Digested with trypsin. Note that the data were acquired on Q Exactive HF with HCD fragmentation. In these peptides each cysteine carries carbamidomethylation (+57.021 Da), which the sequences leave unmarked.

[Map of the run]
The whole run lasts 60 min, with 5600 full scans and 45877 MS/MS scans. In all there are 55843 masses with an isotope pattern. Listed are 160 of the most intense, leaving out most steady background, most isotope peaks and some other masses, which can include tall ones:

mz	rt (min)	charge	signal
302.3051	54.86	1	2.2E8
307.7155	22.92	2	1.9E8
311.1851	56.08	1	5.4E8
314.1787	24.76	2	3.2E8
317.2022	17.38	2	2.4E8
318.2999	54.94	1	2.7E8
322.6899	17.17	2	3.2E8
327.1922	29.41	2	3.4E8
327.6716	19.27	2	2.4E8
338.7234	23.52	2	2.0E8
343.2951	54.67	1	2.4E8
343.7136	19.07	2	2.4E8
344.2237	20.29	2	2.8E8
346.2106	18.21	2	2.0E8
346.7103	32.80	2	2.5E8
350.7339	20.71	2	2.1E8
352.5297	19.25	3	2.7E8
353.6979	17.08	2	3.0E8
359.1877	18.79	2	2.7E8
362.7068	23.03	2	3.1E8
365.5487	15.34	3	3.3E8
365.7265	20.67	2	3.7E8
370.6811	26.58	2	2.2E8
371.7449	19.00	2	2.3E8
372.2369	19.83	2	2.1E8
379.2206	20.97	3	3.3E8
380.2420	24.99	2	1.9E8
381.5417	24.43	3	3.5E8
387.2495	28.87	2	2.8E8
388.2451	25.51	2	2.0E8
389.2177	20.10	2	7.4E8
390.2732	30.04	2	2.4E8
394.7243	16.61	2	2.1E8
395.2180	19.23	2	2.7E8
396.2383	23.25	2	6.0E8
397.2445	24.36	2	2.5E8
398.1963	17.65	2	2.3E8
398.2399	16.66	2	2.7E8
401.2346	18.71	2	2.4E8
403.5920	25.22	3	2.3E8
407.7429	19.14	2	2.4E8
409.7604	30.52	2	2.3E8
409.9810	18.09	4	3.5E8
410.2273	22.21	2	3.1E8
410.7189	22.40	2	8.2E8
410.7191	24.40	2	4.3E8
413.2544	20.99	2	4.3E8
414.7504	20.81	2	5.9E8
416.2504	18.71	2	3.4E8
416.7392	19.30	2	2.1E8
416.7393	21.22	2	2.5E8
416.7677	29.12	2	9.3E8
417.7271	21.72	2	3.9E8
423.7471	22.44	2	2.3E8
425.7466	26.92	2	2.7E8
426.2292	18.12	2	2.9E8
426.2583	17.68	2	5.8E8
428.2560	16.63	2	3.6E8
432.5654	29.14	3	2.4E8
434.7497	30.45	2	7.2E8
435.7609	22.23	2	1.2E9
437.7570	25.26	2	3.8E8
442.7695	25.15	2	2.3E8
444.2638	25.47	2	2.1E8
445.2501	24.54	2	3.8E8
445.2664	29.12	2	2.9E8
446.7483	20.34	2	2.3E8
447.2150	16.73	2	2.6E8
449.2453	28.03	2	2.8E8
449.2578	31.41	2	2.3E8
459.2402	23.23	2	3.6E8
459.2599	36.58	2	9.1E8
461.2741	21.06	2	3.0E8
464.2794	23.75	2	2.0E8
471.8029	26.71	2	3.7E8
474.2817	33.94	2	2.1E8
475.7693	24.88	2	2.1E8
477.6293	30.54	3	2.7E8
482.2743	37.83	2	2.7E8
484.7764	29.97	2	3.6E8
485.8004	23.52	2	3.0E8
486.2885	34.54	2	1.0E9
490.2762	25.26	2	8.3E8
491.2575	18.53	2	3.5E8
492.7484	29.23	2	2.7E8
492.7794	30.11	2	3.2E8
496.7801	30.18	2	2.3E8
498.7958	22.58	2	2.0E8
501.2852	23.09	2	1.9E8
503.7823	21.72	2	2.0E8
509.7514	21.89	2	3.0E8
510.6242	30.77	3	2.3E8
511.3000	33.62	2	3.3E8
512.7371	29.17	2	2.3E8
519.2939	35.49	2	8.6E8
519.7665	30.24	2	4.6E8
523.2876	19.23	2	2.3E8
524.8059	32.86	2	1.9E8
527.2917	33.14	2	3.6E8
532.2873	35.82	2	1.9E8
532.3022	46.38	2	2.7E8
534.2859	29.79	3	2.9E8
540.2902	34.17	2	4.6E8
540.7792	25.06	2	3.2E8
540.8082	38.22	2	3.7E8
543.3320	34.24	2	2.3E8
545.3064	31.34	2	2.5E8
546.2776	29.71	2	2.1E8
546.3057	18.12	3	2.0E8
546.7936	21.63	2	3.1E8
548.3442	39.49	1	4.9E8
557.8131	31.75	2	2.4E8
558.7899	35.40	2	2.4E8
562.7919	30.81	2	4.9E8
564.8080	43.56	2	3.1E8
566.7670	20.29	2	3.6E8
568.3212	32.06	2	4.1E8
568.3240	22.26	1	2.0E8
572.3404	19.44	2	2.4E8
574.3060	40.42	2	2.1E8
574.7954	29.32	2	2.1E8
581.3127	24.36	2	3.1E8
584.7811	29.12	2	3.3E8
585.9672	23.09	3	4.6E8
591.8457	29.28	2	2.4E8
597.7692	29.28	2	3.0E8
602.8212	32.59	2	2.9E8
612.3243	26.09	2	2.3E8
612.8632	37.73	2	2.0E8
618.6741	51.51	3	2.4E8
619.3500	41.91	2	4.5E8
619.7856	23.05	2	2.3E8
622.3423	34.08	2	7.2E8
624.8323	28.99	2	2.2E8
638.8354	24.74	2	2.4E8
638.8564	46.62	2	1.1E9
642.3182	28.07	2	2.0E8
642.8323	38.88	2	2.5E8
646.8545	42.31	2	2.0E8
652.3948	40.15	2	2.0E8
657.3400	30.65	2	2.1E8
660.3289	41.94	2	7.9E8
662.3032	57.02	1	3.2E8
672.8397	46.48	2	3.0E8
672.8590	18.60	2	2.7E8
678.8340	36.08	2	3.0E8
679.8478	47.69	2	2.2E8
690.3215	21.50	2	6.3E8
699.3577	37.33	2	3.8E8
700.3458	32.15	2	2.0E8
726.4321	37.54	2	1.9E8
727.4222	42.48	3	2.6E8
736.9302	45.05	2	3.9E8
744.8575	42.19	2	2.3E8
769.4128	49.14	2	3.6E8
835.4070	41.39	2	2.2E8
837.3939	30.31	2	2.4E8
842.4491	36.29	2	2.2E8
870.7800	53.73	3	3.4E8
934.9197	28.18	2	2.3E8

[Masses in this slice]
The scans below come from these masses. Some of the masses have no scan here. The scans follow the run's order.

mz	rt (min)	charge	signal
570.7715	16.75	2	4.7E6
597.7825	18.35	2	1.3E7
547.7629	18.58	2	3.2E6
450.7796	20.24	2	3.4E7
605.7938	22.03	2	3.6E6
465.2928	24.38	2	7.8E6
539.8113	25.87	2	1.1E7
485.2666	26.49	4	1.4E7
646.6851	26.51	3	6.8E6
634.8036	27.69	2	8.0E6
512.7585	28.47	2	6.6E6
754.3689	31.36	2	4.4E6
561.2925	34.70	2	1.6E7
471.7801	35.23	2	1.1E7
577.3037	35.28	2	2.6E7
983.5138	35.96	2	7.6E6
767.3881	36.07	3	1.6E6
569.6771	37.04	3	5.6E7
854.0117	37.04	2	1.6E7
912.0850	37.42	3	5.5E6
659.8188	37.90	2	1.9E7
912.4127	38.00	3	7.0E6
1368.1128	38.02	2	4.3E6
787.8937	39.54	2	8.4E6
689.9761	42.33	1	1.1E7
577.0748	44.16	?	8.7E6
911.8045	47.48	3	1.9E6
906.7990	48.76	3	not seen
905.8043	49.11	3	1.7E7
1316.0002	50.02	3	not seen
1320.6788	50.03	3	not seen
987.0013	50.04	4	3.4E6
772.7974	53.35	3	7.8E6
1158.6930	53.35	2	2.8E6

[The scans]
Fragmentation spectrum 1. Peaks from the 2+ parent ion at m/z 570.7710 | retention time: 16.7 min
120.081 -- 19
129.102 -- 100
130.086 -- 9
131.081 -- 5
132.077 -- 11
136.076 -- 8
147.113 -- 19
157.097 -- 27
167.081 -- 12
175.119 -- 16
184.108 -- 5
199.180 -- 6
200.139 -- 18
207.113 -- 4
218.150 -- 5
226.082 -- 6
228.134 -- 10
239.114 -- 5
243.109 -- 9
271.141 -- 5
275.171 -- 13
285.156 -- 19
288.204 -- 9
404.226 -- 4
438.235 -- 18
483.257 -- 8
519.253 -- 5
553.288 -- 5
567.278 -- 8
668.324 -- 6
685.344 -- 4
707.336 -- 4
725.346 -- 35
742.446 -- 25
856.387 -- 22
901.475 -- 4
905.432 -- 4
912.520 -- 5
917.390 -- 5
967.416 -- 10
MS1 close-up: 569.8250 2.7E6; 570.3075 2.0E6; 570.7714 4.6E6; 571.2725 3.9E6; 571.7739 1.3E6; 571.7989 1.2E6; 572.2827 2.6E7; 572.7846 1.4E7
ID: GVQMGTEYGAK, probability 99%
Interpreted peaks: a2 (129.102); y7 (725.346); b2 (157.097); y8 (856.387); y1 (147.113); b3 (285.156); y4 (438.235); y2-H2O (200.139); y3 (275.171); y9-NH3 (967.416); internal VQ (228.134); y1-NH3 (130.086); imm(Y) (136.076); y5 (567.278); y6 (668.324); y2 (218.150); y7-H2O (707.336)

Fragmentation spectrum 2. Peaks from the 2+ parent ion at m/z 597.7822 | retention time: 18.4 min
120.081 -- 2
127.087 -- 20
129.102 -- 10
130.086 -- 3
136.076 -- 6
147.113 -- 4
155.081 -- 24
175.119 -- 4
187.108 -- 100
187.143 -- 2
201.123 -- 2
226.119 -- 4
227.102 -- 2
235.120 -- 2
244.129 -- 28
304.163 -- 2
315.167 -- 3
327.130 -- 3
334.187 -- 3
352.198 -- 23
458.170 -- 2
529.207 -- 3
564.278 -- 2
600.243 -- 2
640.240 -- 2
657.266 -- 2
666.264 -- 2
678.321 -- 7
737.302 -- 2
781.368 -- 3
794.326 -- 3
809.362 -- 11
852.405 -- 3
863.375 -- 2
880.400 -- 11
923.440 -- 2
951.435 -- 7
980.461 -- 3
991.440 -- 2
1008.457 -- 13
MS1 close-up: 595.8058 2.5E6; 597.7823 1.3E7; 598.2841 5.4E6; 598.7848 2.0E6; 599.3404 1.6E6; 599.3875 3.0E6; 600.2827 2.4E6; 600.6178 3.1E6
ID: unidentified

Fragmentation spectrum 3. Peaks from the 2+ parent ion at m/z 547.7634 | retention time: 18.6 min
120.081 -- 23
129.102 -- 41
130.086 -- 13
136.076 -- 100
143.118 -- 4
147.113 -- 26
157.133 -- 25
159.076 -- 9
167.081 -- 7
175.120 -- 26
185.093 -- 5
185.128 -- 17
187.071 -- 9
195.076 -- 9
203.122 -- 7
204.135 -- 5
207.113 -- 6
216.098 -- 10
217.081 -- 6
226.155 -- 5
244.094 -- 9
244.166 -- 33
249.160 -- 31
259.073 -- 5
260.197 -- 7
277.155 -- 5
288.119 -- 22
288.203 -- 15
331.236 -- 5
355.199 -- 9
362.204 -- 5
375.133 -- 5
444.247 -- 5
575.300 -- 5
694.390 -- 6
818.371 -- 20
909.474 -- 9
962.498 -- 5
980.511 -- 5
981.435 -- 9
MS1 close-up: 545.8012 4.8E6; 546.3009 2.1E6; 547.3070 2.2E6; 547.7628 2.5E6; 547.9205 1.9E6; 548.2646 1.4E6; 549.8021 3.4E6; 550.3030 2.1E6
ID: LYDQMAEPK, probability 99%
Interpreted peaks: imm(Y) (136.076); y1-H2O (129.102); y2 (244.166); a2 (249.160); y1 (147.113); y7 (818.371); y1-NH3 (130.086); internal DQ-CO (216.098); internal DQ (244.094); y3-H2O (355.199); y8 (981.435); y2-H2O (226.155); y4 (444.247); internal DQM (375.133); b2 (277.155)

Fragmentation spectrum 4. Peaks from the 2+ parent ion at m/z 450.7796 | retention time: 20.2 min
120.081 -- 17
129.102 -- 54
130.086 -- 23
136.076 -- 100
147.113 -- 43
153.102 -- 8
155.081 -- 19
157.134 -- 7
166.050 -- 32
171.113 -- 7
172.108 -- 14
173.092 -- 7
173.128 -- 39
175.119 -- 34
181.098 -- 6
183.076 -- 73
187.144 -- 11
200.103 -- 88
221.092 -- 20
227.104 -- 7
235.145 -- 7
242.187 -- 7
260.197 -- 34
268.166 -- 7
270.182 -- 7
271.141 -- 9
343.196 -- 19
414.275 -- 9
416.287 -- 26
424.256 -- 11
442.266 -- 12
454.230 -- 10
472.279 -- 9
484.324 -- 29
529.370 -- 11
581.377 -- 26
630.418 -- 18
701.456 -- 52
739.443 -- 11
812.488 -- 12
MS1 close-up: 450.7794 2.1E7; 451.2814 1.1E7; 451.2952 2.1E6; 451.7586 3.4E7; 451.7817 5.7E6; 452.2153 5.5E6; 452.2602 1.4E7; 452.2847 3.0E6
ID: AQATIGVIK, probability 98%
Interpreted peaks: b2 (200.103); b2-NH3 (183.076); y1-H2O (129.102); y7 (701.456); y1 (147.113); y2 (260.197); y4 (416.287); y1-NH3 (130.086); internal AT-H2O (155.081); internal ATIG (343.196); y6 (630.418); a2 (172.108); y8-NH3 (812.488); prec-NH3++ (442.266); y5 (529.370); b3 (271.141); internal AT (173.092); internal IGV (270.182); y2-H2O (242.187); internal IG (171.113)

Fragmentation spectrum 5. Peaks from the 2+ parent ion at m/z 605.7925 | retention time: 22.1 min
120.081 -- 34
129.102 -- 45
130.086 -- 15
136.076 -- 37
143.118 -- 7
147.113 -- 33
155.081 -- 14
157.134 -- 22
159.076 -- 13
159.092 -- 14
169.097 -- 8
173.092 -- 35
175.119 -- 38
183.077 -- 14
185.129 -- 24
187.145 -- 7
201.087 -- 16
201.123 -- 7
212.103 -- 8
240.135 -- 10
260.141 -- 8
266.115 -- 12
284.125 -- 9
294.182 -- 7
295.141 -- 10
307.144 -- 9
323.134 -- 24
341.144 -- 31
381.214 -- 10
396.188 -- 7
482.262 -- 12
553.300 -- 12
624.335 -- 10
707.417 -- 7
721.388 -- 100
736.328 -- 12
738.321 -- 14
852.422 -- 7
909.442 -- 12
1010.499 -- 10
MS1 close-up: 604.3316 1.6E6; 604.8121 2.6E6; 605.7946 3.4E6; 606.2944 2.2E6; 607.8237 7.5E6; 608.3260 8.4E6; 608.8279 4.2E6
ID: EATGMPAATSFK, probability 99%
Interpreted peaks: y7 (721.388); y1-H2O (129.102); a2 (173.092); imm(F) (120.081); y1 (147.113); b4-H2O (341.144); b2 (201.087); y1-NH3 (130.086); b2-H2O (183.077); internal TG (159.076); y4 (482.262); y5 (553.300); y9 (909.442); y10 (1010.499); internal PAA (240.135); y6 (624.335); y3 (381.214); b3-H2O (284.125); internal PA (169.097); y2 (294.182); y8 (852.422)

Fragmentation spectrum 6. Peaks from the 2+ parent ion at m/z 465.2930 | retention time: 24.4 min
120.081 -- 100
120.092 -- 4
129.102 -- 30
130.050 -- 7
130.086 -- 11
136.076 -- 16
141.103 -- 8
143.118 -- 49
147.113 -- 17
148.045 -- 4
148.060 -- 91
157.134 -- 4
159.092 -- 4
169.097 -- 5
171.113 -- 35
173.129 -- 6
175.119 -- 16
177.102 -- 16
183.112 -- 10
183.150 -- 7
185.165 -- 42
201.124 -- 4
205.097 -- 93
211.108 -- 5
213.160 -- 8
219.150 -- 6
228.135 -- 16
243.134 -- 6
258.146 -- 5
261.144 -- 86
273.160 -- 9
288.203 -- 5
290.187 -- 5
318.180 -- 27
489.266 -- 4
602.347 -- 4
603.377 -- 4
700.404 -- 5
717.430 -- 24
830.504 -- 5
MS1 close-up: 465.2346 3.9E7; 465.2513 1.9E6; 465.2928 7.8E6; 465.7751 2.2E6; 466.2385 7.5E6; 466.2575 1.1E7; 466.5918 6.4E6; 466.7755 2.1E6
ID: VLNTTLIR, probability 90%
Interpreted peaks: a2 (185.165); y6 (717.430); y1 (175.119); b2 (213.160); y6-NH3 (700.404); y2 (288.203); y7 (830.504); y5 (603.377)

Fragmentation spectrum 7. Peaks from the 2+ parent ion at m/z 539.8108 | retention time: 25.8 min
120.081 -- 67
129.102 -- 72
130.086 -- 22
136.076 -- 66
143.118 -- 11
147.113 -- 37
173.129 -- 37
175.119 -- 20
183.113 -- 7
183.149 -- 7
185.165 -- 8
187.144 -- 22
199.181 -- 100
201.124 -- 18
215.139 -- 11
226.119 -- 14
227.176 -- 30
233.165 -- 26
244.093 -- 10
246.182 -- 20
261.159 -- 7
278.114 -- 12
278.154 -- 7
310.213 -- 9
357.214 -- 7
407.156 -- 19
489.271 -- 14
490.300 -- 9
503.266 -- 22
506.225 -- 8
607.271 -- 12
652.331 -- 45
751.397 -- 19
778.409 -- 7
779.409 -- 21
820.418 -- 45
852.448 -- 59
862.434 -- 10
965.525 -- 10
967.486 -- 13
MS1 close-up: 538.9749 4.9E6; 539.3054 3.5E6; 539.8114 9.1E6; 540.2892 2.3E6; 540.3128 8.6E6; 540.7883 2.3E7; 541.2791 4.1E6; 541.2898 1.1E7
ID: LLTVYNEVK, probability 99%
Interpreted peaks: a2 (199.181); y1-H2O (129.102); imm(Y) (136.076); y7 (852.448); y5 (652.331); internal TV-CO (173.129); y1 (147.113); b2 (227.176); internal LT-CO (187.144); y1-NH3 (130.086); y2 (246.182); internal YNE (407.156); y6 (751.397); internal TV (201.124); y4 (489.271); internal YN (278.114); internal LT (215.139); y8 (965.525); internal NE (244.093); b3-H2O (310.213); internal VYNE (506.225); y3-H2O (357.214); internal TV-H2O (183.113)

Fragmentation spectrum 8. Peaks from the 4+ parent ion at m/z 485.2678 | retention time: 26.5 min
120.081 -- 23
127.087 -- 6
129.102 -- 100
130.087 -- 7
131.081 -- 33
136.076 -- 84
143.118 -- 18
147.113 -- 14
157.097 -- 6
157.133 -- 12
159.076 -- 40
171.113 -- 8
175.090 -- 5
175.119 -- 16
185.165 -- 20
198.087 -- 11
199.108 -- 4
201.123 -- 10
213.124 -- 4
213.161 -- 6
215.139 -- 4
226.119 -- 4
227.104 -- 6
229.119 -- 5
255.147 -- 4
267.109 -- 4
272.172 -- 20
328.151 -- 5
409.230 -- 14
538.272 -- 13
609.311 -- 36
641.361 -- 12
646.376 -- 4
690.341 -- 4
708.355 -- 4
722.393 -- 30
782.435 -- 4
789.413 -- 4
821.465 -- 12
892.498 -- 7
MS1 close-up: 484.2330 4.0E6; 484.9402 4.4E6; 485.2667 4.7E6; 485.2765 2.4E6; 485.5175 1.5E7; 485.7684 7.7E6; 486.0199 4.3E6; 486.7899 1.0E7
ID: TGVGIKPETYAVLAEHPR, probability 99%
Interpreted peaks: internal GV-CO (129.102); imm(Y) (136.076); b2 (159.076); y5 (609.311); a2 (131.081); y6 (722.393); internal VL-CO (185.165); y2 (272.172); internal GI-CO (143.118); y1 (175.119); y3 (409.230); y4 (538.272); y7 (821.465); internal GI (171.113); y8 (892.498); internal GV (157.097); internal PE (227.104); internal VL (213.161); internal PET (328.151); y2-NH3 (255.147); internal EH (267.109); b8 (782.435); internal PE-CO (199.108)

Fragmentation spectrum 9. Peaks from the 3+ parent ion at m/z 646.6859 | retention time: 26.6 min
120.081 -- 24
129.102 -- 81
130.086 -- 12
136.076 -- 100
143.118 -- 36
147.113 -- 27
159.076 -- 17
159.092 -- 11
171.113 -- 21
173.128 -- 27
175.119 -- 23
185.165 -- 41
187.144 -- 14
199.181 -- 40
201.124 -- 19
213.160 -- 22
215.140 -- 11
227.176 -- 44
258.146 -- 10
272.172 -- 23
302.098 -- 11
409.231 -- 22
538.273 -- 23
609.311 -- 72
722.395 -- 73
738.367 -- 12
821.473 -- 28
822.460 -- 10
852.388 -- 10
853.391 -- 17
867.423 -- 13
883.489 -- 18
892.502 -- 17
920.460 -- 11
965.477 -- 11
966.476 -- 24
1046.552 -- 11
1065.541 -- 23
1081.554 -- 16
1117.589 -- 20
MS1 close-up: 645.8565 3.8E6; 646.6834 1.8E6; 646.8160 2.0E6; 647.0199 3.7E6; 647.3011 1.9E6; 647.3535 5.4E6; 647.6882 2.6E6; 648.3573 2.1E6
The same neutral mass as scan 8, at another charge and at about the same time. The peaks in common include scan 8's b2, y1, y2, y3, y4, y5, y6 and y8.
ID: TGVGIKPETYAVLAEHPR, probability 99%
Interpreted peaks: imm(Y) (136.076); y6 (722.395); y5 (609.311); internal VL-CO (185.165); internal GI-CO (143.118); y2 (272.172); y1 (175.119); y4 (538.273); y3 (409.231); internal VL (213.160); internal GI (171.113); b11 (1117.589); b9 (883.489); b2 (159.076); y8 (892.502); b10 (1046.552); b3 (258.146)

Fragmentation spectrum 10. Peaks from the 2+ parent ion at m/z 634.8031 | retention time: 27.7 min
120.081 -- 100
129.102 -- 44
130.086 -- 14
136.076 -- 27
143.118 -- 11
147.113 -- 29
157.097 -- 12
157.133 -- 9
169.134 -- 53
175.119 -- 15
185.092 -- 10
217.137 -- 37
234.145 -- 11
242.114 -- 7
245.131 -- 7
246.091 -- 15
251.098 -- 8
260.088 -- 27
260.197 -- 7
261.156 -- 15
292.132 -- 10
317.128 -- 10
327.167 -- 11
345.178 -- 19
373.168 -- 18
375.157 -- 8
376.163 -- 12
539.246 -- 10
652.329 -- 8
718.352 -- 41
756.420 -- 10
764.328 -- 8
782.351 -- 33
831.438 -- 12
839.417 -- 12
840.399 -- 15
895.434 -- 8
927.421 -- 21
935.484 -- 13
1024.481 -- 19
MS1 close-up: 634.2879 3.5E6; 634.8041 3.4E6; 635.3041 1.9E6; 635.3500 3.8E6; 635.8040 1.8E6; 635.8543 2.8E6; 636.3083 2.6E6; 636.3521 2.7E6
ID: LMPSGMLYDNK, probability 98%
Interpreted peaks: y1-H2O (129.102); a2 (217.137); y1 (147.113); imm(Y) (136.076); y8 (927.421); y9 (1024.481); y2 (261.156); y7 (840.399); y1-NH3 (130.086); y4 (539.246); y5 (652.329); b2 (245.131); internal PSG (242.114)

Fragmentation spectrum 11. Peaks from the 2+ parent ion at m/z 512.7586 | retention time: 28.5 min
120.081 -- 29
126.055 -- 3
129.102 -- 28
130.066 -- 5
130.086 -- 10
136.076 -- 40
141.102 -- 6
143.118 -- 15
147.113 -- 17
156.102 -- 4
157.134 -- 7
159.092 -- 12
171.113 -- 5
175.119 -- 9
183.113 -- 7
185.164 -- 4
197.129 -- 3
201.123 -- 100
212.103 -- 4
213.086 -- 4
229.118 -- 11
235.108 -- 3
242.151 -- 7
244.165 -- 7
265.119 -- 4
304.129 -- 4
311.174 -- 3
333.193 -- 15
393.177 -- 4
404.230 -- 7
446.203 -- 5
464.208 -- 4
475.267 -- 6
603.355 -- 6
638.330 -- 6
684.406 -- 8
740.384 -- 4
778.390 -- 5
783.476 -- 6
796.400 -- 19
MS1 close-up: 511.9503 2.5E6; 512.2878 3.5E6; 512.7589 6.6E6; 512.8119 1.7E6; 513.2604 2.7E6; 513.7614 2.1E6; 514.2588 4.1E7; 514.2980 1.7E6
ID: DLGTYAAWK, probability 99%
Interpreted peaks: a2 (201.123); imm(Y) (136.076); y1-H2O (129.102); y7 (796.400); y1 (147.113); y2 (333.193); internal LG-CO (143.118); imm(W) (159.092); b2 (229.118); y1-NH3 (130.086); y3 (404.230); y4 (475.267); y5 (638.330); internal LG (171.113); y7-H2O (778.390); internal GTYA (393.177); internal TY (265.119); internal YA (235.108)

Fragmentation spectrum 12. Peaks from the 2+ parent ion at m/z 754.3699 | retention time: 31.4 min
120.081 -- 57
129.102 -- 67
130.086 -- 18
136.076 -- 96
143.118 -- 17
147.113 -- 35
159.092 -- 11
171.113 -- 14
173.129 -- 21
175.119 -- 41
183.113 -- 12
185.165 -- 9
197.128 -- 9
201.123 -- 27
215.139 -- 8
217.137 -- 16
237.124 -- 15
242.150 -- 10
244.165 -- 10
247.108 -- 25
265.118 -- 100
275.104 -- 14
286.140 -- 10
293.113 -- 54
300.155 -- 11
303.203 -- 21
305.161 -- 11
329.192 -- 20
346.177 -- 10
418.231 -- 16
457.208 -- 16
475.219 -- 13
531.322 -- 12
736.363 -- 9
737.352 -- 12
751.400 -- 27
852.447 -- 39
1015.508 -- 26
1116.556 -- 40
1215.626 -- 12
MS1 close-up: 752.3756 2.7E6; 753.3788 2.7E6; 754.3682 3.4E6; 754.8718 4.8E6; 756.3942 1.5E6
ID: unidentified

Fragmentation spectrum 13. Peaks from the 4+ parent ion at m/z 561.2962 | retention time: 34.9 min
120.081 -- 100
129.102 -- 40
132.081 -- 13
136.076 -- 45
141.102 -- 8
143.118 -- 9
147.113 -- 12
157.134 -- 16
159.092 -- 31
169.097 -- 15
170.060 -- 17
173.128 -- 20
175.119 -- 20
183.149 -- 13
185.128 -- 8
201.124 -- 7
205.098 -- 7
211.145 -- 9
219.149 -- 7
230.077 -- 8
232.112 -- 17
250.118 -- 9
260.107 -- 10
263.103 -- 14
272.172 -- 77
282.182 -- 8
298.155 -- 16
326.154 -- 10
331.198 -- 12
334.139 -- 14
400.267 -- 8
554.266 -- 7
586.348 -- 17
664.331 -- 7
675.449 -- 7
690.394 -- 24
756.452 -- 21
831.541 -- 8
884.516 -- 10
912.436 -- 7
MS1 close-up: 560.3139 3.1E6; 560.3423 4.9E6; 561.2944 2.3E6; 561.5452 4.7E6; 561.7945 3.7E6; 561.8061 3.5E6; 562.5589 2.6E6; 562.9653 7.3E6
ID: WKPPMIDNVNYQGIWKPR, probability 90%
Interpreted peaks: y2 (272.172); imm(Y) (136.076); imm(W) (159.092); y6 (756.452); y1 (175.119); y4 (586.348); b2-NH3 (298.155); y7 (884.516); internal PPM (326.154); y3 (400.267); internal PPMID (554.266)

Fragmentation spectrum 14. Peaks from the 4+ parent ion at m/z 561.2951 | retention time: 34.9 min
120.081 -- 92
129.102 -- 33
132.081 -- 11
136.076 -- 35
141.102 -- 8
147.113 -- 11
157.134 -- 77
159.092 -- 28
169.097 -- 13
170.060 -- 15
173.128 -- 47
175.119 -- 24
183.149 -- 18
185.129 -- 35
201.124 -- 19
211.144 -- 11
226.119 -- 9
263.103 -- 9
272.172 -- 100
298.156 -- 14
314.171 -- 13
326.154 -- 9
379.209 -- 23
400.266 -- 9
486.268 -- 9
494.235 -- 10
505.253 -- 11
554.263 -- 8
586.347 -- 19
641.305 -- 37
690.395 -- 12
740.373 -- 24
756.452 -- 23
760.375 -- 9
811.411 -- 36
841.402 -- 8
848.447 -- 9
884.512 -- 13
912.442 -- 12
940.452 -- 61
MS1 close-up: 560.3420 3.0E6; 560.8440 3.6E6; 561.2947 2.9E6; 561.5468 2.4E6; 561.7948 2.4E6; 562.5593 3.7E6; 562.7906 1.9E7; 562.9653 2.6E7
Same precursor as scan 13 and at about the same time. Shared peaks include that scan's y1, y2, y3, y4, y6 and y7.
ID: WKPPMIDNVNYQGIWKPR, probability 90%
Interpreted peaks: y2 (272.172); imm(Y) (136.076); imm(W) (159.092); y1 (175.119); y6 (756.452); y4 (586.347); b2-NH3 (298.156); y7 (884.512); y3 (400.266); internal PPM (326.154); internal PPMID (554.263)

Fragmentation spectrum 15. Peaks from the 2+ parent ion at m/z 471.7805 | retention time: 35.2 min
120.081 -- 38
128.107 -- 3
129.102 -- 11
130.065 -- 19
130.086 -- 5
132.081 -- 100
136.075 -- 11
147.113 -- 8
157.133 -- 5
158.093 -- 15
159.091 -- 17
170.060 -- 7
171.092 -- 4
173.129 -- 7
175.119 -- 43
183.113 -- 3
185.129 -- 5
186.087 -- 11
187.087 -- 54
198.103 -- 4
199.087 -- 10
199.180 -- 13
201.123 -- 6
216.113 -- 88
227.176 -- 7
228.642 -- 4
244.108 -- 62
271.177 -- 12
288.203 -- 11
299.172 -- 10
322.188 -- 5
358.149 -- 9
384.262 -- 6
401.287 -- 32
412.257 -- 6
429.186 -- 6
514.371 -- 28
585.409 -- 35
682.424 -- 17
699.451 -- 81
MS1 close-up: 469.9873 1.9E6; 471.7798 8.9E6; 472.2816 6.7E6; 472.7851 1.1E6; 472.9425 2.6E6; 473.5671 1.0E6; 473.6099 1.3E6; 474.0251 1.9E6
ID: GWNAILLR, probability 99%
Interpreted peaks: a2 (216.113); y6 (699.451); b2 (244.108); y1 (175.119); y5 (585.409); y3 (401.287); y4 (514.371); y6-NH3 (682.424); imm(W) (159.091); y1-NH3 (158.093); internal IL-CO (199.180); y2-NH3 (271.177); y2 (288.203); internal NA (186.087); internal NAI (299.172); b3 (358.149); internal IL (227.176); y3-NH3 (384.262); internal NAIL (412.257); b4 (429.186); internal AI-CO (157.133); internal AI (185.129)

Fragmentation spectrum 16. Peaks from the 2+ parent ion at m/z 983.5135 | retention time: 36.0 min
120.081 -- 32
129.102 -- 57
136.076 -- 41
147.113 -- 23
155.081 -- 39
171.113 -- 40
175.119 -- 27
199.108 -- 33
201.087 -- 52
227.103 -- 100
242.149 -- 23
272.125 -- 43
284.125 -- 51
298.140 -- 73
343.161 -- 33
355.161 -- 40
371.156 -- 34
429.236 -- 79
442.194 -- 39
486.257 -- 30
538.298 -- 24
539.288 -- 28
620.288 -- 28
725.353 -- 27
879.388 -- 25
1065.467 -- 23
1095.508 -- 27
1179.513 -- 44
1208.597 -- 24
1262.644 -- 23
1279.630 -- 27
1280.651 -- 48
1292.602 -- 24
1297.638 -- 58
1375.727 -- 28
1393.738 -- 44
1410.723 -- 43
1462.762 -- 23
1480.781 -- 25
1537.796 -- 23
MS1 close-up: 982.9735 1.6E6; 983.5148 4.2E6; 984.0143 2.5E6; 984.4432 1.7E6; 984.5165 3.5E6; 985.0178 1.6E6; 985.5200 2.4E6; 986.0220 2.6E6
ID: LGANSLLSAAHSGTISGPEAL, probability 45%; or LGANSLLSAAHSGTISGPEAI, probability 45%
The I/L forms fit the peaks equally well.
Interpreted peaks for the leading candidate: y4 (429.236); internal PEA (298.140); y14 (1297.638); internal GPE (284.125); b14 (1280.651); b15 (1393.738); y15 (1410.723); b2 (171.113); internal GPEA (355.161); internal SGPE (371.156); y5 (486.257); b6-NH3 (539.288); b15-H2O (1375.727); y14-H2O (1279.630); b16 (1480.781); b6-H2O (538.298); b17 (1537.796); b3 (242.149); b14-H2O (1262.644); b16-H2O (1462.762)

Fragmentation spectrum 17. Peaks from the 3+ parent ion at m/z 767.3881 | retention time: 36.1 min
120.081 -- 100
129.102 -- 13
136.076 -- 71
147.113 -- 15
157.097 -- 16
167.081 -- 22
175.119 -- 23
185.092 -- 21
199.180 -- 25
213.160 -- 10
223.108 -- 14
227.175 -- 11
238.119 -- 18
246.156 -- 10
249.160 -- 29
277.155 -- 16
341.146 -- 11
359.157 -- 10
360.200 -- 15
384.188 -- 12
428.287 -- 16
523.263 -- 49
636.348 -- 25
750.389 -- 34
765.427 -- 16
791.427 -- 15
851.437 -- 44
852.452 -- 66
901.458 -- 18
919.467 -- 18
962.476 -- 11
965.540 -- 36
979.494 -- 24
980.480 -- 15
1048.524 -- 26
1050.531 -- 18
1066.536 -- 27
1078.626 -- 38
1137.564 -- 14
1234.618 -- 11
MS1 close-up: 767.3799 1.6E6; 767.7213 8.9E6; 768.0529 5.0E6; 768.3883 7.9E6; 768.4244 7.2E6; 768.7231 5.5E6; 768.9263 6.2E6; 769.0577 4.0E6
ID: YLLGHTFSFPSAQTNIYNAR, probability 99%
Interpreted peaks: imm(F) (120.081); imm(Y) (136.076); y4 (523.263); y7 (851.437); y6 (750.389); a2 (249.160); b9 (1066.536); b9-H2O (1048.524); internal LL-CO (199.180); y5 (636.348); y8 (979.494); y1 (175.119); internal PS-H2O (167.081); internal PS (185.092); b8-H2O (901.458); b8 (919.467); y9 (1050.531); internal PS-CO (157.097); b2 (277.155); y3 (360.200); y10 (1137.564); internal PSAQ (384.188); y8-NH3 (962.476); y11 (1234.618); internal LL (227.175); y2 (246.156)

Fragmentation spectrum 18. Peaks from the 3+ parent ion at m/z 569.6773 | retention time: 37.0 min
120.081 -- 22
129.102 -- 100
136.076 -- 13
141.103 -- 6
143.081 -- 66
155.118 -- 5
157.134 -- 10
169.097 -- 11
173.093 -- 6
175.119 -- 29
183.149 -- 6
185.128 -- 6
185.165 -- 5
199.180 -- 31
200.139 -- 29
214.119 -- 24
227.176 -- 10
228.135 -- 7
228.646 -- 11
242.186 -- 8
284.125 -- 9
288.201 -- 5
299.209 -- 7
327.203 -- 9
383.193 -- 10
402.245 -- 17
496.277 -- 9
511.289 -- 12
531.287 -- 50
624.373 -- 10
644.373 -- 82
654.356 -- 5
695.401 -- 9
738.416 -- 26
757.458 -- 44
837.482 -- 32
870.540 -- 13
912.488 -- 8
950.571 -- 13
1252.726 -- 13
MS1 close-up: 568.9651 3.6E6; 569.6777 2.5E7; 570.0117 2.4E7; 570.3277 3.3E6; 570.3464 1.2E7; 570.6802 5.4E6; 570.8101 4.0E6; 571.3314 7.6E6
ID: AAALKPGEVLLLENLR, probability 99%
Interpreted peaks: y5 (644.373); b2 (143.081); y4 (531.287); y6 (757.458); b9 (837.482); internal LL-CO (199.180); internal NL-CO (200.139); y1 (175.119); b8 (738.416); b3 (214.119); y3 (402.245); y7 (870.540); b10 (950.571); y11 (1252.726); internal AL-CO (157.134); internal LL (227.176); internal PGEV (383.193); b4 (327.203); internal PGE (284.125); internal PGEVL (496.277); internal LK (242.186); internal NL (228.135); a4 (299.209); internal AL (185.128); y2 (288.201)

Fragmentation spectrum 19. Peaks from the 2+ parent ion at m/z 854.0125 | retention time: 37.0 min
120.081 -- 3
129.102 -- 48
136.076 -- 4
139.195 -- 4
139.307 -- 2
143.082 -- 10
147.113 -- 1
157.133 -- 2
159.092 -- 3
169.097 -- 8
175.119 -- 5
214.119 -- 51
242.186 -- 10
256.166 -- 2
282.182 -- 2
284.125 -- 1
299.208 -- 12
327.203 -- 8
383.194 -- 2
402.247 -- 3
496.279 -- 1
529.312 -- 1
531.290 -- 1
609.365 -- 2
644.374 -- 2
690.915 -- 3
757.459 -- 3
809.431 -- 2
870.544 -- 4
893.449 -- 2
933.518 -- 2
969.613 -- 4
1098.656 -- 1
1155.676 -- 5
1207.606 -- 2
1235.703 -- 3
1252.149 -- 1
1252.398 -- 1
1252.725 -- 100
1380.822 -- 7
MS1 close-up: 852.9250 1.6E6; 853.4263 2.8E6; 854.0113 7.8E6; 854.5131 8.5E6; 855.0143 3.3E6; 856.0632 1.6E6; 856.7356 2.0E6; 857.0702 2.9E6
The same neutral mass as scan 18, at another charge and at about the same time. The peaks in common include scan 18's b4, y1, y3, y4, y5, y6, y7 and y11.
ID: AAALKPGEVLLLENLR, probability 99%
Interpreted peaks: y11 (1252.725); b3 (214.119); a4 (299.208); b2 (143.082); internal LK (242.186); b4 (327.203); y12 (1380.822); y10 (1155.676); y1 (175.119); y8 (969.613); y7 (870.544); y12++ (690.915); y6 (757.459); y3 (402.247); y11-NH3 (1235.703); y5 (644.374); internal AAL (256.166); internal PGEVLL (609.365); internal PGEV (383.194); internal PGE (284.125); y9 (1098.656); y4 (531.290); internal PGEVL (496.279)

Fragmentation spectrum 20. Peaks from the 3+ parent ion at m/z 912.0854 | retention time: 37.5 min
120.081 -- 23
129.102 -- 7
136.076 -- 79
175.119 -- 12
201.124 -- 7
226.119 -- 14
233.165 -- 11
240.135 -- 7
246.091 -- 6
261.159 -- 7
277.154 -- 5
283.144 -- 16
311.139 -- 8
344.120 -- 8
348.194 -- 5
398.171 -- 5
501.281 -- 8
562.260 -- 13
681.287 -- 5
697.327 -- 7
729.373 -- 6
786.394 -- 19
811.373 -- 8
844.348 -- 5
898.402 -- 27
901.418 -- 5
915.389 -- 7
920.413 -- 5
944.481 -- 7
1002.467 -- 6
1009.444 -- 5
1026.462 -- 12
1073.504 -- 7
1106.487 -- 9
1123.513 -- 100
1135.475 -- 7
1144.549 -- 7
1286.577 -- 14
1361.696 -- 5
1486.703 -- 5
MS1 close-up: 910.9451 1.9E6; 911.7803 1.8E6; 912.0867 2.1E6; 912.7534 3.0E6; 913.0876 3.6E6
ID: FYSPEGYAYGISLYPQSNSNGYTR, probability 99%
Interpreted peaks: y10 (1123.513); imm(Y) (136.076); y8 (898.402); imm(F) (120.081); a2 (283.144); internal PQ (226.119); y11 (1286.577); y10++ (562.260); y1 (175.119); y9 (1026.462); y10-NH3 (1106.487); b2 (311.139); y7 (811.373); b10 (1135.475); internal IS (201.124); b8 (915.389); y6 (697.327); b3 (398.171); b6 (681.287); internal LY (277.154); b7 (844.348); y13 (1486.703)

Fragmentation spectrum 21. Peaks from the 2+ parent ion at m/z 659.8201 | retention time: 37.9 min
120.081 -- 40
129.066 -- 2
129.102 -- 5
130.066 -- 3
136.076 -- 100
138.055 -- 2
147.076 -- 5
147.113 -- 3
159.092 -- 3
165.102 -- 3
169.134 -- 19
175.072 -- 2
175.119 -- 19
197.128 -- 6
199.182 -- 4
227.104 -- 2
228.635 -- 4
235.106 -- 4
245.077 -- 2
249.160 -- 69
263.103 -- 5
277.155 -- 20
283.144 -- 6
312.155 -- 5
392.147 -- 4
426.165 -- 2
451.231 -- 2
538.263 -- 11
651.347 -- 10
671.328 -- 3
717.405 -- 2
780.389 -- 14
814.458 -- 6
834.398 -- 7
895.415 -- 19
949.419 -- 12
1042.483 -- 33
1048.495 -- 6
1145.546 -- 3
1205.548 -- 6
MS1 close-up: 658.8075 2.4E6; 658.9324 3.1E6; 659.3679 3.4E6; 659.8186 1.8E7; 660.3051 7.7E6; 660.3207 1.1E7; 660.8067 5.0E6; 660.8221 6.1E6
ID: LYFDELSFER, probability 99%
Interpreted peaks: imm(Y) (136.076); a2 (249.160); imm(F) (120.081); y8 (1042.483); b2 (277.155); y7 (895.415); y1 (175.119); y6 (780.389); y4 (538.263); y5 (651.347); y9 (1205.548); internal FD (263.103); internal FDE (392.147); internal SF (235.106); y3 (451.231); internal DE (245.077); internal YFD (426.165)

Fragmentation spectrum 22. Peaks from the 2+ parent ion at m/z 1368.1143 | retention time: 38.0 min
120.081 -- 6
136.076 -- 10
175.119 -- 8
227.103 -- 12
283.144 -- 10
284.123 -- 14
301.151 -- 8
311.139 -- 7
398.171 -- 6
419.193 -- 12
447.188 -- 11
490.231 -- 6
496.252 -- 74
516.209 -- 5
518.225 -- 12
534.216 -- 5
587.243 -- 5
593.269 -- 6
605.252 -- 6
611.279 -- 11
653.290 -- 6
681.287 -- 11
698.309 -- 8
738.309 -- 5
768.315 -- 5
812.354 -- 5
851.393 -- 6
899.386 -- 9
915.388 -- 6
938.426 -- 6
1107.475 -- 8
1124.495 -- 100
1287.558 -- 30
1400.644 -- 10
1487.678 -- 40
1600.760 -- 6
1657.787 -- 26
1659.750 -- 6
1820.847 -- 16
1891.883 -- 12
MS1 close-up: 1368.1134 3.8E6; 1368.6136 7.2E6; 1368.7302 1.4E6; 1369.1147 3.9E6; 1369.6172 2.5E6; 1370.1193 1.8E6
Compared with scan 20, the neutral mass is about 0.98 Da heavier. Shared peaks include that scan's b2, b3, b6, b8 and y1. Shifted by that mass: scan 20's y6 to 698.309, y7 to 812.354, y8 to 899.386, y10 to 1124.495, y11 to 1287.558.
ID: FYSPEGYAYGISLYPQSNSN(+0.98)GYTR, probability 99%
Interpreted peaks: y10 (1124.495); y4 (496.252); y13 (1487.678); y11 (1287.558); y15 (1657.787); y16 (1820.847); internal PEG (284.123); y17 (1891.883); internal PEGYA (518.225); internal PE (227.103); y5 (611.279); b6 (681.287); internal PEGY (447.188); y12 (1400.644); a2 (283.144); imm(Y) (136.076); y8 (899.386); y1 (175.119); y6 (698.309); y10-NH3 (1107.475); b2 (311.139); imm(F) (120.081); y14 (1600.760); a6 (653.290); b8 (915.388); y5-H2O (593.269); b3 (398.171); y7 (812.354)

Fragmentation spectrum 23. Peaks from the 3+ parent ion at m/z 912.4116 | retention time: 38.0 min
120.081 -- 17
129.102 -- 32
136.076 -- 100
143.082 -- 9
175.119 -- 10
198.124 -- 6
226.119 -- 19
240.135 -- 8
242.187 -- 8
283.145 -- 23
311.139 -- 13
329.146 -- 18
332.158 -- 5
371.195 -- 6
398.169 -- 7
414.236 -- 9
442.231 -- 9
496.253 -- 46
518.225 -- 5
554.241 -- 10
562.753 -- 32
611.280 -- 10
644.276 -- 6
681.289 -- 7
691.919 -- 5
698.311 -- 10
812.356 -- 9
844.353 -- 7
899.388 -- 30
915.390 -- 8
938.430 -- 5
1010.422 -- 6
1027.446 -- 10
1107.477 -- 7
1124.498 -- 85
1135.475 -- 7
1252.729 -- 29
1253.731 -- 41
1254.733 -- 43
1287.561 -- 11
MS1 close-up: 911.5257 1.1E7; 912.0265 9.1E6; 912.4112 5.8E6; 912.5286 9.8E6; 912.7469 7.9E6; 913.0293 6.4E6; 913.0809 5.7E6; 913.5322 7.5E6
Same neutral mass as scan 22, at another charge and at about the same time. Recurring here: scan 22's y1, y4, y5, y6, y7, y8, y10 and y11.
ID: FYSPEGYAYGISLYPQSNSN(+0.98)GYTR, probability 99%
Interpreted peaks: imm(Y) (136.076); y10 (1124.498); y4 (496.253); y10++ (562.753); y8 (899.388); a2 (283.145); internal PQ (226.119); imm(F) (120.081); b2 (311.139); y11 (1287.561); y1 (175.119); y9 (1027.446); y10-NH3++ (554.241); y5 (611.280); y6 (698.311); y7 (812.356); b8 (915.390); b6 (681.289); y10-NH3 (1107.477); b3 (398.169); b10 (1135.475); b7 (844.353); internal PQ-CO (198.124); y9-NH3 (1010.422); internal PEGYA (518.225)

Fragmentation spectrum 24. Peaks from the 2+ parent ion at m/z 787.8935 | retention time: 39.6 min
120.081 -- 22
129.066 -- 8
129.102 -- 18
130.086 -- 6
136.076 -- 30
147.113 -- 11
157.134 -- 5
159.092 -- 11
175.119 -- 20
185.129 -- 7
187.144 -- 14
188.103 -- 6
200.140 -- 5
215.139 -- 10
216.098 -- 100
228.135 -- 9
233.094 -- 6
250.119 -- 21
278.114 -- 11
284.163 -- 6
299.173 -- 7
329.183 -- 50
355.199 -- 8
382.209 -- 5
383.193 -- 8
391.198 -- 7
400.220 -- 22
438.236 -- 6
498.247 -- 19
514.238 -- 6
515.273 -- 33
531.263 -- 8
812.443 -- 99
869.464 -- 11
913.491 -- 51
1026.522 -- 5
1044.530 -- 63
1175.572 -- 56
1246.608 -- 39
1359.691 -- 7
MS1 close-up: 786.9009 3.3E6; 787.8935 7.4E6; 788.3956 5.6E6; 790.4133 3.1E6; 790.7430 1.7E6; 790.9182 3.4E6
ID: TNLAMMTPSLPGWR, probability 99%
Interpreted peaks: b2 (216.098); y7 (812.443); y9 (1044.530); y10 (1175.572); y8 (913.491); b3 (329.183); y11 (1246.608); y4 (515.273); b4 (400.220); y1 (175.119); y4-NH3 (498.247); imm(W) (159.092); internal NL (228.135); b5 (531.263); internal SLPG (355.199); b4-NH3 (383.193); y12 (1359.691); internal NLA (299.173); internal LA (185.129); b5-NH3 (514.238); a2 (188.103); internal MT (233.094); y9-H2O (1026.522); b4-H2O (382.209); internal NL-CO (200.140); internal LA-CO (157.134)

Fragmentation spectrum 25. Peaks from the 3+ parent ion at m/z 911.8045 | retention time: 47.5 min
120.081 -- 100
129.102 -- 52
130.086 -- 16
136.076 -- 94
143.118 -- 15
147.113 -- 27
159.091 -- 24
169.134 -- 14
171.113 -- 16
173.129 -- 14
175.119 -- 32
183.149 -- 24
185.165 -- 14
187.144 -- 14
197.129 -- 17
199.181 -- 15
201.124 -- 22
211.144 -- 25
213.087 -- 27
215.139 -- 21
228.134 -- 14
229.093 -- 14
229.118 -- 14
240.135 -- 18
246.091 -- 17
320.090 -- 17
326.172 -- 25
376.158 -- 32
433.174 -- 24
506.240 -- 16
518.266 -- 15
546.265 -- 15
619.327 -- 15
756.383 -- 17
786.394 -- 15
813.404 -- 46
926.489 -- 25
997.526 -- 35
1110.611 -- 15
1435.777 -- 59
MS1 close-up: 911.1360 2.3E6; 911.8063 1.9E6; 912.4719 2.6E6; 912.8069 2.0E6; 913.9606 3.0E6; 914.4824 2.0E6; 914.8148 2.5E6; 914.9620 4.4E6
ID: LGM(+15.99)DLVNNFYLPDLLAIGHICAQK as its M+2 isotope, probability 98%
Interpreted peaks: imm(F) (120.081); imm(Y) (136.076); y13 (1435.777); y1-H2O (129.102); y7 (813.404); y9 (997.526); internal PD (213.087); y1 (147.113); y8 (926.489); internal LPD (326.172); internal LP (211.144); internal LP-CO (183.149); b4 (433.174); internal DL-CO (201.124); internal GM(+15.99)D (320.090); y6 (756.383); y4 (506.240); b2 (171.113); y1-NH3 (130.086); y10 (1110.611); a5 (518.266); a2 (143.118); y5 (619.327); b5 (546.265); internal NN (229.093); internal DL (229.118)

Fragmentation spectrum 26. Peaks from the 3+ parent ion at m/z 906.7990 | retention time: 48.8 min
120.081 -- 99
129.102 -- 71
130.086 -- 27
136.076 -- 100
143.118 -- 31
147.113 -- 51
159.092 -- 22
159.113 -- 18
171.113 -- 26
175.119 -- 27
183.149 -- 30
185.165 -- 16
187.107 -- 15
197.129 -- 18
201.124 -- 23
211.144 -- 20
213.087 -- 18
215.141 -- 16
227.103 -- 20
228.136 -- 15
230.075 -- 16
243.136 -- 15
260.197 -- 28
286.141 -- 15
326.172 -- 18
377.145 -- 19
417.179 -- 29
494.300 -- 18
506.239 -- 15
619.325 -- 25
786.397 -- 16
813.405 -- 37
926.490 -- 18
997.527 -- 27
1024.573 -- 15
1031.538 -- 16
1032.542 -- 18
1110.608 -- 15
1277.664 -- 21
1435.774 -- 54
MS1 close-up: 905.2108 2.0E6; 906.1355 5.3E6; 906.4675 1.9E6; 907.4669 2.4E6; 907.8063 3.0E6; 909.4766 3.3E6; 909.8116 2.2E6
ID: LGMDLVNN(+0.98)FYLPDLLAIGHICAQK as its M+2 isotope, probability 45%; or LGMDLVN(+0.98)NFYLPDLLAIGHICAQK as its M+2 isotope, probability 40%
Interpreted peaks for the leading candidate: imm(Y) (136.076); imm(F) (120.081); y1-H2O (129.102); y13 (1435.774); y1 (147.113); y7 (813.405); a2 (143.118); internal LP-CO (183.149); b4 (417.179); y9 (997.527); y1-NH3 (130.086); b2 (171.113); y5 (619.325); internal LP (211.144); internal NN(+0.98)F (377.145); y8 (926.490); internal PD (213.087); internal LPD (326.172); internal NN(+0.98) (230.075); y4 (506.239); y10 (1110.608)

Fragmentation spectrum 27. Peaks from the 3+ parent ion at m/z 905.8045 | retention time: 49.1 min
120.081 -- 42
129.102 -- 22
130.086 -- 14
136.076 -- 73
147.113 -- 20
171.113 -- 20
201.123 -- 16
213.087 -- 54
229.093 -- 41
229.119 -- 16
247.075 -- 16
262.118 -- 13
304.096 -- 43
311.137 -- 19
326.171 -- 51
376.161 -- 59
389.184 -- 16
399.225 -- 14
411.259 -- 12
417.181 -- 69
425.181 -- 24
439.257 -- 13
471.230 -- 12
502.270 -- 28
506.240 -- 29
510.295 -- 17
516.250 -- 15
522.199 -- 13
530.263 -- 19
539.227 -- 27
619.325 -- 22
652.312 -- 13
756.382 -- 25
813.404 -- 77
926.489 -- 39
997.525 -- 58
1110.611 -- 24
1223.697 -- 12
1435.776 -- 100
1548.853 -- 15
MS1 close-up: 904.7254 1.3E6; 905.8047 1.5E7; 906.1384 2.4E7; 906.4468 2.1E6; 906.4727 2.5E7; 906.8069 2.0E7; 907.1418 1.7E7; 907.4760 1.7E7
ID: LGMDLVNNFYLPDLLAIGHICAQK, probability 99%
Interpreted peaks: y13 (1435.776); y7 (813.404); imm(Y) (136.076); b4 (417.181); internal NNF (376.161); y9 (997.525); internal PD (213.087); internal LPD (326.171); internal GMD (304.096); imm(F) (120.081); internal NN (229.093); y8 (926.489); y4 (506.240); a5 (502.270); internal NNFY (539.227); y6 (756.382); internal NFY (425.181); y10 (1110.611); y5 (619.325); y1-H2O (129.102); b2 (171.113); y1 (147.113); b5 (530.263); internal FY (311.137); internal PDLLA (510.295); internal DL-CO (201.123); a4 (389.184); internal DL (229.119); internal MD (247.075); y14 (1548.853); y1-NH3 (130.086); internal LPDL (439.257); internal NF (262.118); y11 (1223.697)

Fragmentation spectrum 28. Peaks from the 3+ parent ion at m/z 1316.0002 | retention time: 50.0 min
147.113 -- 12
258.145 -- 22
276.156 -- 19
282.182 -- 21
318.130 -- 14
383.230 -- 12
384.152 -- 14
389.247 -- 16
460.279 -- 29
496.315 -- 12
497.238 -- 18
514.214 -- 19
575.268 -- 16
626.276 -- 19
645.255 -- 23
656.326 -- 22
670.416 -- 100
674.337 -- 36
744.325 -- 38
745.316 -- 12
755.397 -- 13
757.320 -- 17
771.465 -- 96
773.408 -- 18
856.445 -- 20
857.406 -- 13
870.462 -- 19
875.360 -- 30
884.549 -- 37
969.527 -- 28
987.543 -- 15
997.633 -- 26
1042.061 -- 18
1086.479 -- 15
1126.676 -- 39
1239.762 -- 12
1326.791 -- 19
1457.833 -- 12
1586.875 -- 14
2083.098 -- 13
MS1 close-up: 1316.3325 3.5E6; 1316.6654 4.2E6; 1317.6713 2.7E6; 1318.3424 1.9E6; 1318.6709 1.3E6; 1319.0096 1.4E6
ID: TTDVTGVVTLPEGTEMVMPGDNIEMSIELITPIAIEK as its M+2 isotope, probability 99%
Interpreted peaks: y6 (670.416); y7 (771.465); y10 (1126.676); y8 (884.549); b7 (674.337); y4 (460.279); b10-H2O (969.527); y9 (997.633); internal PEGTEM (645.255); b7-H2O (656.326); y2-H2O (258.145); internal PIA (282.182); b9-H2O (856.445); internal PEGTE (514.214); y2 (276.156); y12 (1326.791); y19++ (1042.061); internal PGDNI (497.238); b8 (773.408); b6 (575.268); b10 (987.543); b3 (318.130); y14 (1586.875); internal PGDN (384.152); b8-H2O (755.397); y19 (2083.098); y1 (147.113); internal TPIA (383.230); y11 (1239.762); y13 (1457.833)

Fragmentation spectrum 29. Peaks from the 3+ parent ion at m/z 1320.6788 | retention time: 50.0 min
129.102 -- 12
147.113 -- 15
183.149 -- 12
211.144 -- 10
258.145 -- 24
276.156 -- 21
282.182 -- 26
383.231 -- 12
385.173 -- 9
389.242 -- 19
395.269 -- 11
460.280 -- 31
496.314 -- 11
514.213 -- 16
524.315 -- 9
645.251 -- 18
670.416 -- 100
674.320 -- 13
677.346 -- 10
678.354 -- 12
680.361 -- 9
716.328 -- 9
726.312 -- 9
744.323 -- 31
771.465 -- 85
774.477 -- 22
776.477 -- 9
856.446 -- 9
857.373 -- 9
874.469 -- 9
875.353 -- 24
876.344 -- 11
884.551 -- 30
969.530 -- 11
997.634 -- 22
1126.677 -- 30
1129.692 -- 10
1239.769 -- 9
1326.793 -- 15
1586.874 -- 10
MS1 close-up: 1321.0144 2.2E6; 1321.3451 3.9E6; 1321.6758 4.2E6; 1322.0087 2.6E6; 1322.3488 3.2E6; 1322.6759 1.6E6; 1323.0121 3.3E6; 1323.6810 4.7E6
ID: TTDVTGVVTLPEGTEMVM(+15.99)PGDNIEMSIELITPIAIEK, probability 50%; or TTDVTGVVTLPEGTEM(+15.99)VMPGDNIEMSIELITPIAIEK, probability 35%
The doubt is over which residue is modified.
Interpreted peaks for the leading candidate: y6 (670.416); y7 (771.465); y4 (460.280); y10 (1126.677); y8 (884.551); internal PIA (282.182); y2-H2O (258.145); y9 (997.634); y2 (276.156); y3 (389.242); internal PEGTE (514.213); y1 (147.113); y12 (1326.793); y1-H2O (129.102); internal TPIA (383.231); internal LP-CO (183.149); b10-H2O (969.530); internal PIAI (395.269); y14 (1586.874); internal LP (211.144); internal PEGT (385.173); y11 (1239.769); b9-H2O (856.446)

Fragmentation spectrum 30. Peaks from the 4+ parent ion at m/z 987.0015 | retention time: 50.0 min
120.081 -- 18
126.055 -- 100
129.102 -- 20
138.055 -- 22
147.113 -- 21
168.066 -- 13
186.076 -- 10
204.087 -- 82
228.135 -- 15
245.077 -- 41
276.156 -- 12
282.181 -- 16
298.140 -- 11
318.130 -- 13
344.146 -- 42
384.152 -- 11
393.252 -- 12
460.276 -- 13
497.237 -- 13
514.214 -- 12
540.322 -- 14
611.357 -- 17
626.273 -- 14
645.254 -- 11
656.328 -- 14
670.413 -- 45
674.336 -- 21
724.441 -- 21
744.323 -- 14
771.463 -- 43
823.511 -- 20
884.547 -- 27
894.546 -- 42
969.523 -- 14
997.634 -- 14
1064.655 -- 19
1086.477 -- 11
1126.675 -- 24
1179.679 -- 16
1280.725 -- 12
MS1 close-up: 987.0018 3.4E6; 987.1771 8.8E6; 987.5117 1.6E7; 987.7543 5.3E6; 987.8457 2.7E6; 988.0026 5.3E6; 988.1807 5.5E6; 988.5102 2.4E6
ID: TTDVTGVVTLPEGTEMVMPGDNIEMSIELITPIAIEK as its M+1 isotope, probability 85%
Interpreted peaks: y6 (670.413); y7 (771.463); y8 (884.547); y10 (1126.675); b7 (674.336); y1 (147.113); y1-H2O (129.102); internal PIA (282.181); y9 (997.634); b10-H2O (969.523); b7-H2O (656.328); b3 (318.130); y4 (460.276); internal PGDNI (497.237); y2 (276.156); internal PEGTE (514.214); internal PGDN (384.152); internal PEGTEM (645.254)

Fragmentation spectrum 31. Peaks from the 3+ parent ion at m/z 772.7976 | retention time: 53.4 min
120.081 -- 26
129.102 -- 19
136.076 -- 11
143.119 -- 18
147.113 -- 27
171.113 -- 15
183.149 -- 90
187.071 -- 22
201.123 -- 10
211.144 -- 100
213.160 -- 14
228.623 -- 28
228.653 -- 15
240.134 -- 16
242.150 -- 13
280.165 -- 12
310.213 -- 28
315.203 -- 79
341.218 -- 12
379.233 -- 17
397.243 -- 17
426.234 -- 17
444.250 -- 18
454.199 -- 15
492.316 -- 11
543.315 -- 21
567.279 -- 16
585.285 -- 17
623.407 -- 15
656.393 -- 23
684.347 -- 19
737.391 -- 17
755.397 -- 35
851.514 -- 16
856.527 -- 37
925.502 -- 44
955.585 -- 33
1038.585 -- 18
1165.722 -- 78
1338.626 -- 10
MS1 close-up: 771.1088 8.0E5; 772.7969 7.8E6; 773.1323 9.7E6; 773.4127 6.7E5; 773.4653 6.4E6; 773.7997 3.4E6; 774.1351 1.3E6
ID: EGVEGIVAIGLIPLVSILVEPAK, probability 99%
Interpreted peaks: internal IP (211.144); internal IP-CO (183.149); y3 (315.203); y11 (1165.722); b10 (925.502); y8 (856.527); b8 (755.397); y9 (955.585); internal PLV (310.213); y1 (147.113); y6 (656.393); b2 (187.071); y5 (543.315); y1-H2O (129.102); y4 (444.250); b11 (1038.585); internal GI-CO (143.119); b8-H2O (737.391); internal PLVS (397.243); y4-H2O (426.234); b6 (585.285); b6-H2O (567.279); b5-H2O (454.199); internal GI (171.113); internal IV (213.160); internal AIG (242.150); internal GIVA (341.218); y2-NH3 (201.123)

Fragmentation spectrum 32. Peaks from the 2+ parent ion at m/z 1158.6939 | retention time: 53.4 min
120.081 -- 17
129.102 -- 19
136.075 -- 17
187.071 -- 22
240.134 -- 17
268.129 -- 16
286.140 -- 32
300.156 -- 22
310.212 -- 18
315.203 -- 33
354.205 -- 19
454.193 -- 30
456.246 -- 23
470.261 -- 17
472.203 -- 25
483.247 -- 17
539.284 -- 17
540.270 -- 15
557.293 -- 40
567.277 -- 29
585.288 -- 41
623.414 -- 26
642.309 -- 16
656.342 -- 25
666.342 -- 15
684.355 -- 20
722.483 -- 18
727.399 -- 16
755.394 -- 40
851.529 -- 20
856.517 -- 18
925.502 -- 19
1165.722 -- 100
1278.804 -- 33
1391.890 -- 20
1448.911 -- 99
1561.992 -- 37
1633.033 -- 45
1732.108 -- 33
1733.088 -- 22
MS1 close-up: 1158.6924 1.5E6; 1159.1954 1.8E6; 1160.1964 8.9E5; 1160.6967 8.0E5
Same neutral mass as scan 31, at another charge and at about the same time. Shared peaks include that scan's b2, b6, b8, b10, y3, y8 and y11.
ID: EGVEGIVAIGLIPLVSILVEPAK, probability 99%
Interpreted peaks: y11 (1165.722); y14 (1448.911); y16 (1633.033); b6 (585.288); b8 (755.394); a6 (557.293); y15 (1561.992); y12 (1278.804); y17 (1732.108); y3 (315.203); b3 (286.140); b5-H2O (454.193); b6-H2O (567.277); internal PLVSIL (623.414); b5 (472.203); internal EGI (300.156); b2 (187.071); b7 (684.355); y13 (1391.890); y1-H2O (129.102); b10 (925.502); y8 (856.517); internal PLV (310.212); b3-H2O (268.129); a8 (727.399); b7-H2O (666.342)

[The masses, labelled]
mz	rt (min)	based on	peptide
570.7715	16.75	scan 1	GVQMGTEYGAK
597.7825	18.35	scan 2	no label
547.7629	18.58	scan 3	LYDQMAEPK
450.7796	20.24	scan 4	AQATIGVIK
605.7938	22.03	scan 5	EATGMPAATSFK
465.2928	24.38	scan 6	VLNTTLIR
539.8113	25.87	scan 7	LLTVYNEVK
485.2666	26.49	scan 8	TGVGIKPETYAVLAEHPR
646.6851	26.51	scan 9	TGVGIKPETYAVLAEHPR
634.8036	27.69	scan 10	LMPSGMLYDNK
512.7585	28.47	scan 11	DLGTYAAWK
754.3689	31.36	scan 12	no label
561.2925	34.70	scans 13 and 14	WKPPMIDNVNYQGIWKPR
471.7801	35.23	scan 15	GWNAILLR
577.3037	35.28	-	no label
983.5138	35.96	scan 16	LGANSLLSAAHSGTISGPEAL (I or L uncertain)
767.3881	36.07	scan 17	YLLGHTFSFPSAQTNIYNAR
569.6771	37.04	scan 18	AAALKPGEVLLLENLR
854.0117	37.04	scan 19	AAALKPGEVLLLENLR
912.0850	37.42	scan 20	FYSPEGYAYGISLYPQSNSNGYTR
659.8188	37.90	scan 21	LYFDELSFER
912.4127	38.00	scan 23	FYSPEGYAYGISLYPQSNSN(+0.98)GYTR
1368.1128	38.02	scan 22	FYSPEGYAYGISLYPQSNSN(+0.98)GYTR
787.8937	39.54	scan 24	TNLAMMTPSLPGWR
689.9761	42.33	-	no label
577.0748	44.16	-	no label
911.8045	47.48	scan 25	LGM(+15.99)DLVNNFYLPDLLAIGHICAQK as its M+2 isotope
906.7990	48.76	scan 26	LGMDLVNN(+0.98)FYLPDLLAIGHICAQK as its M+2 isotope (uncertain)
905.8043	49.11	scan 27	LGMDLVNNFYLPDLLAIGHICAQK
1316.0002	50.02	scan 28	TTDVTGVVTLPEGTEMVMPGDNIEMSIELITPIAIEK as its M+2 isotope
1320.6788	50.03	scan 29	TTDVTGVVTLPEGTEMVM(+15.99)PGDNIEMSIELITPIAIEK (site uncertain)
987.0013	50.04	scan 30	TTDVTGVVTLPEGTEMVMPGDNIEMSIELITPIAIEK as its M+1 isotope
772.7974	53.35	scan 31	EGVEGIVAIGLIPLVSILVEPAK
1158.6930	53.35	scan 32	EGVEGIVAIGLIPLVSILVEPAK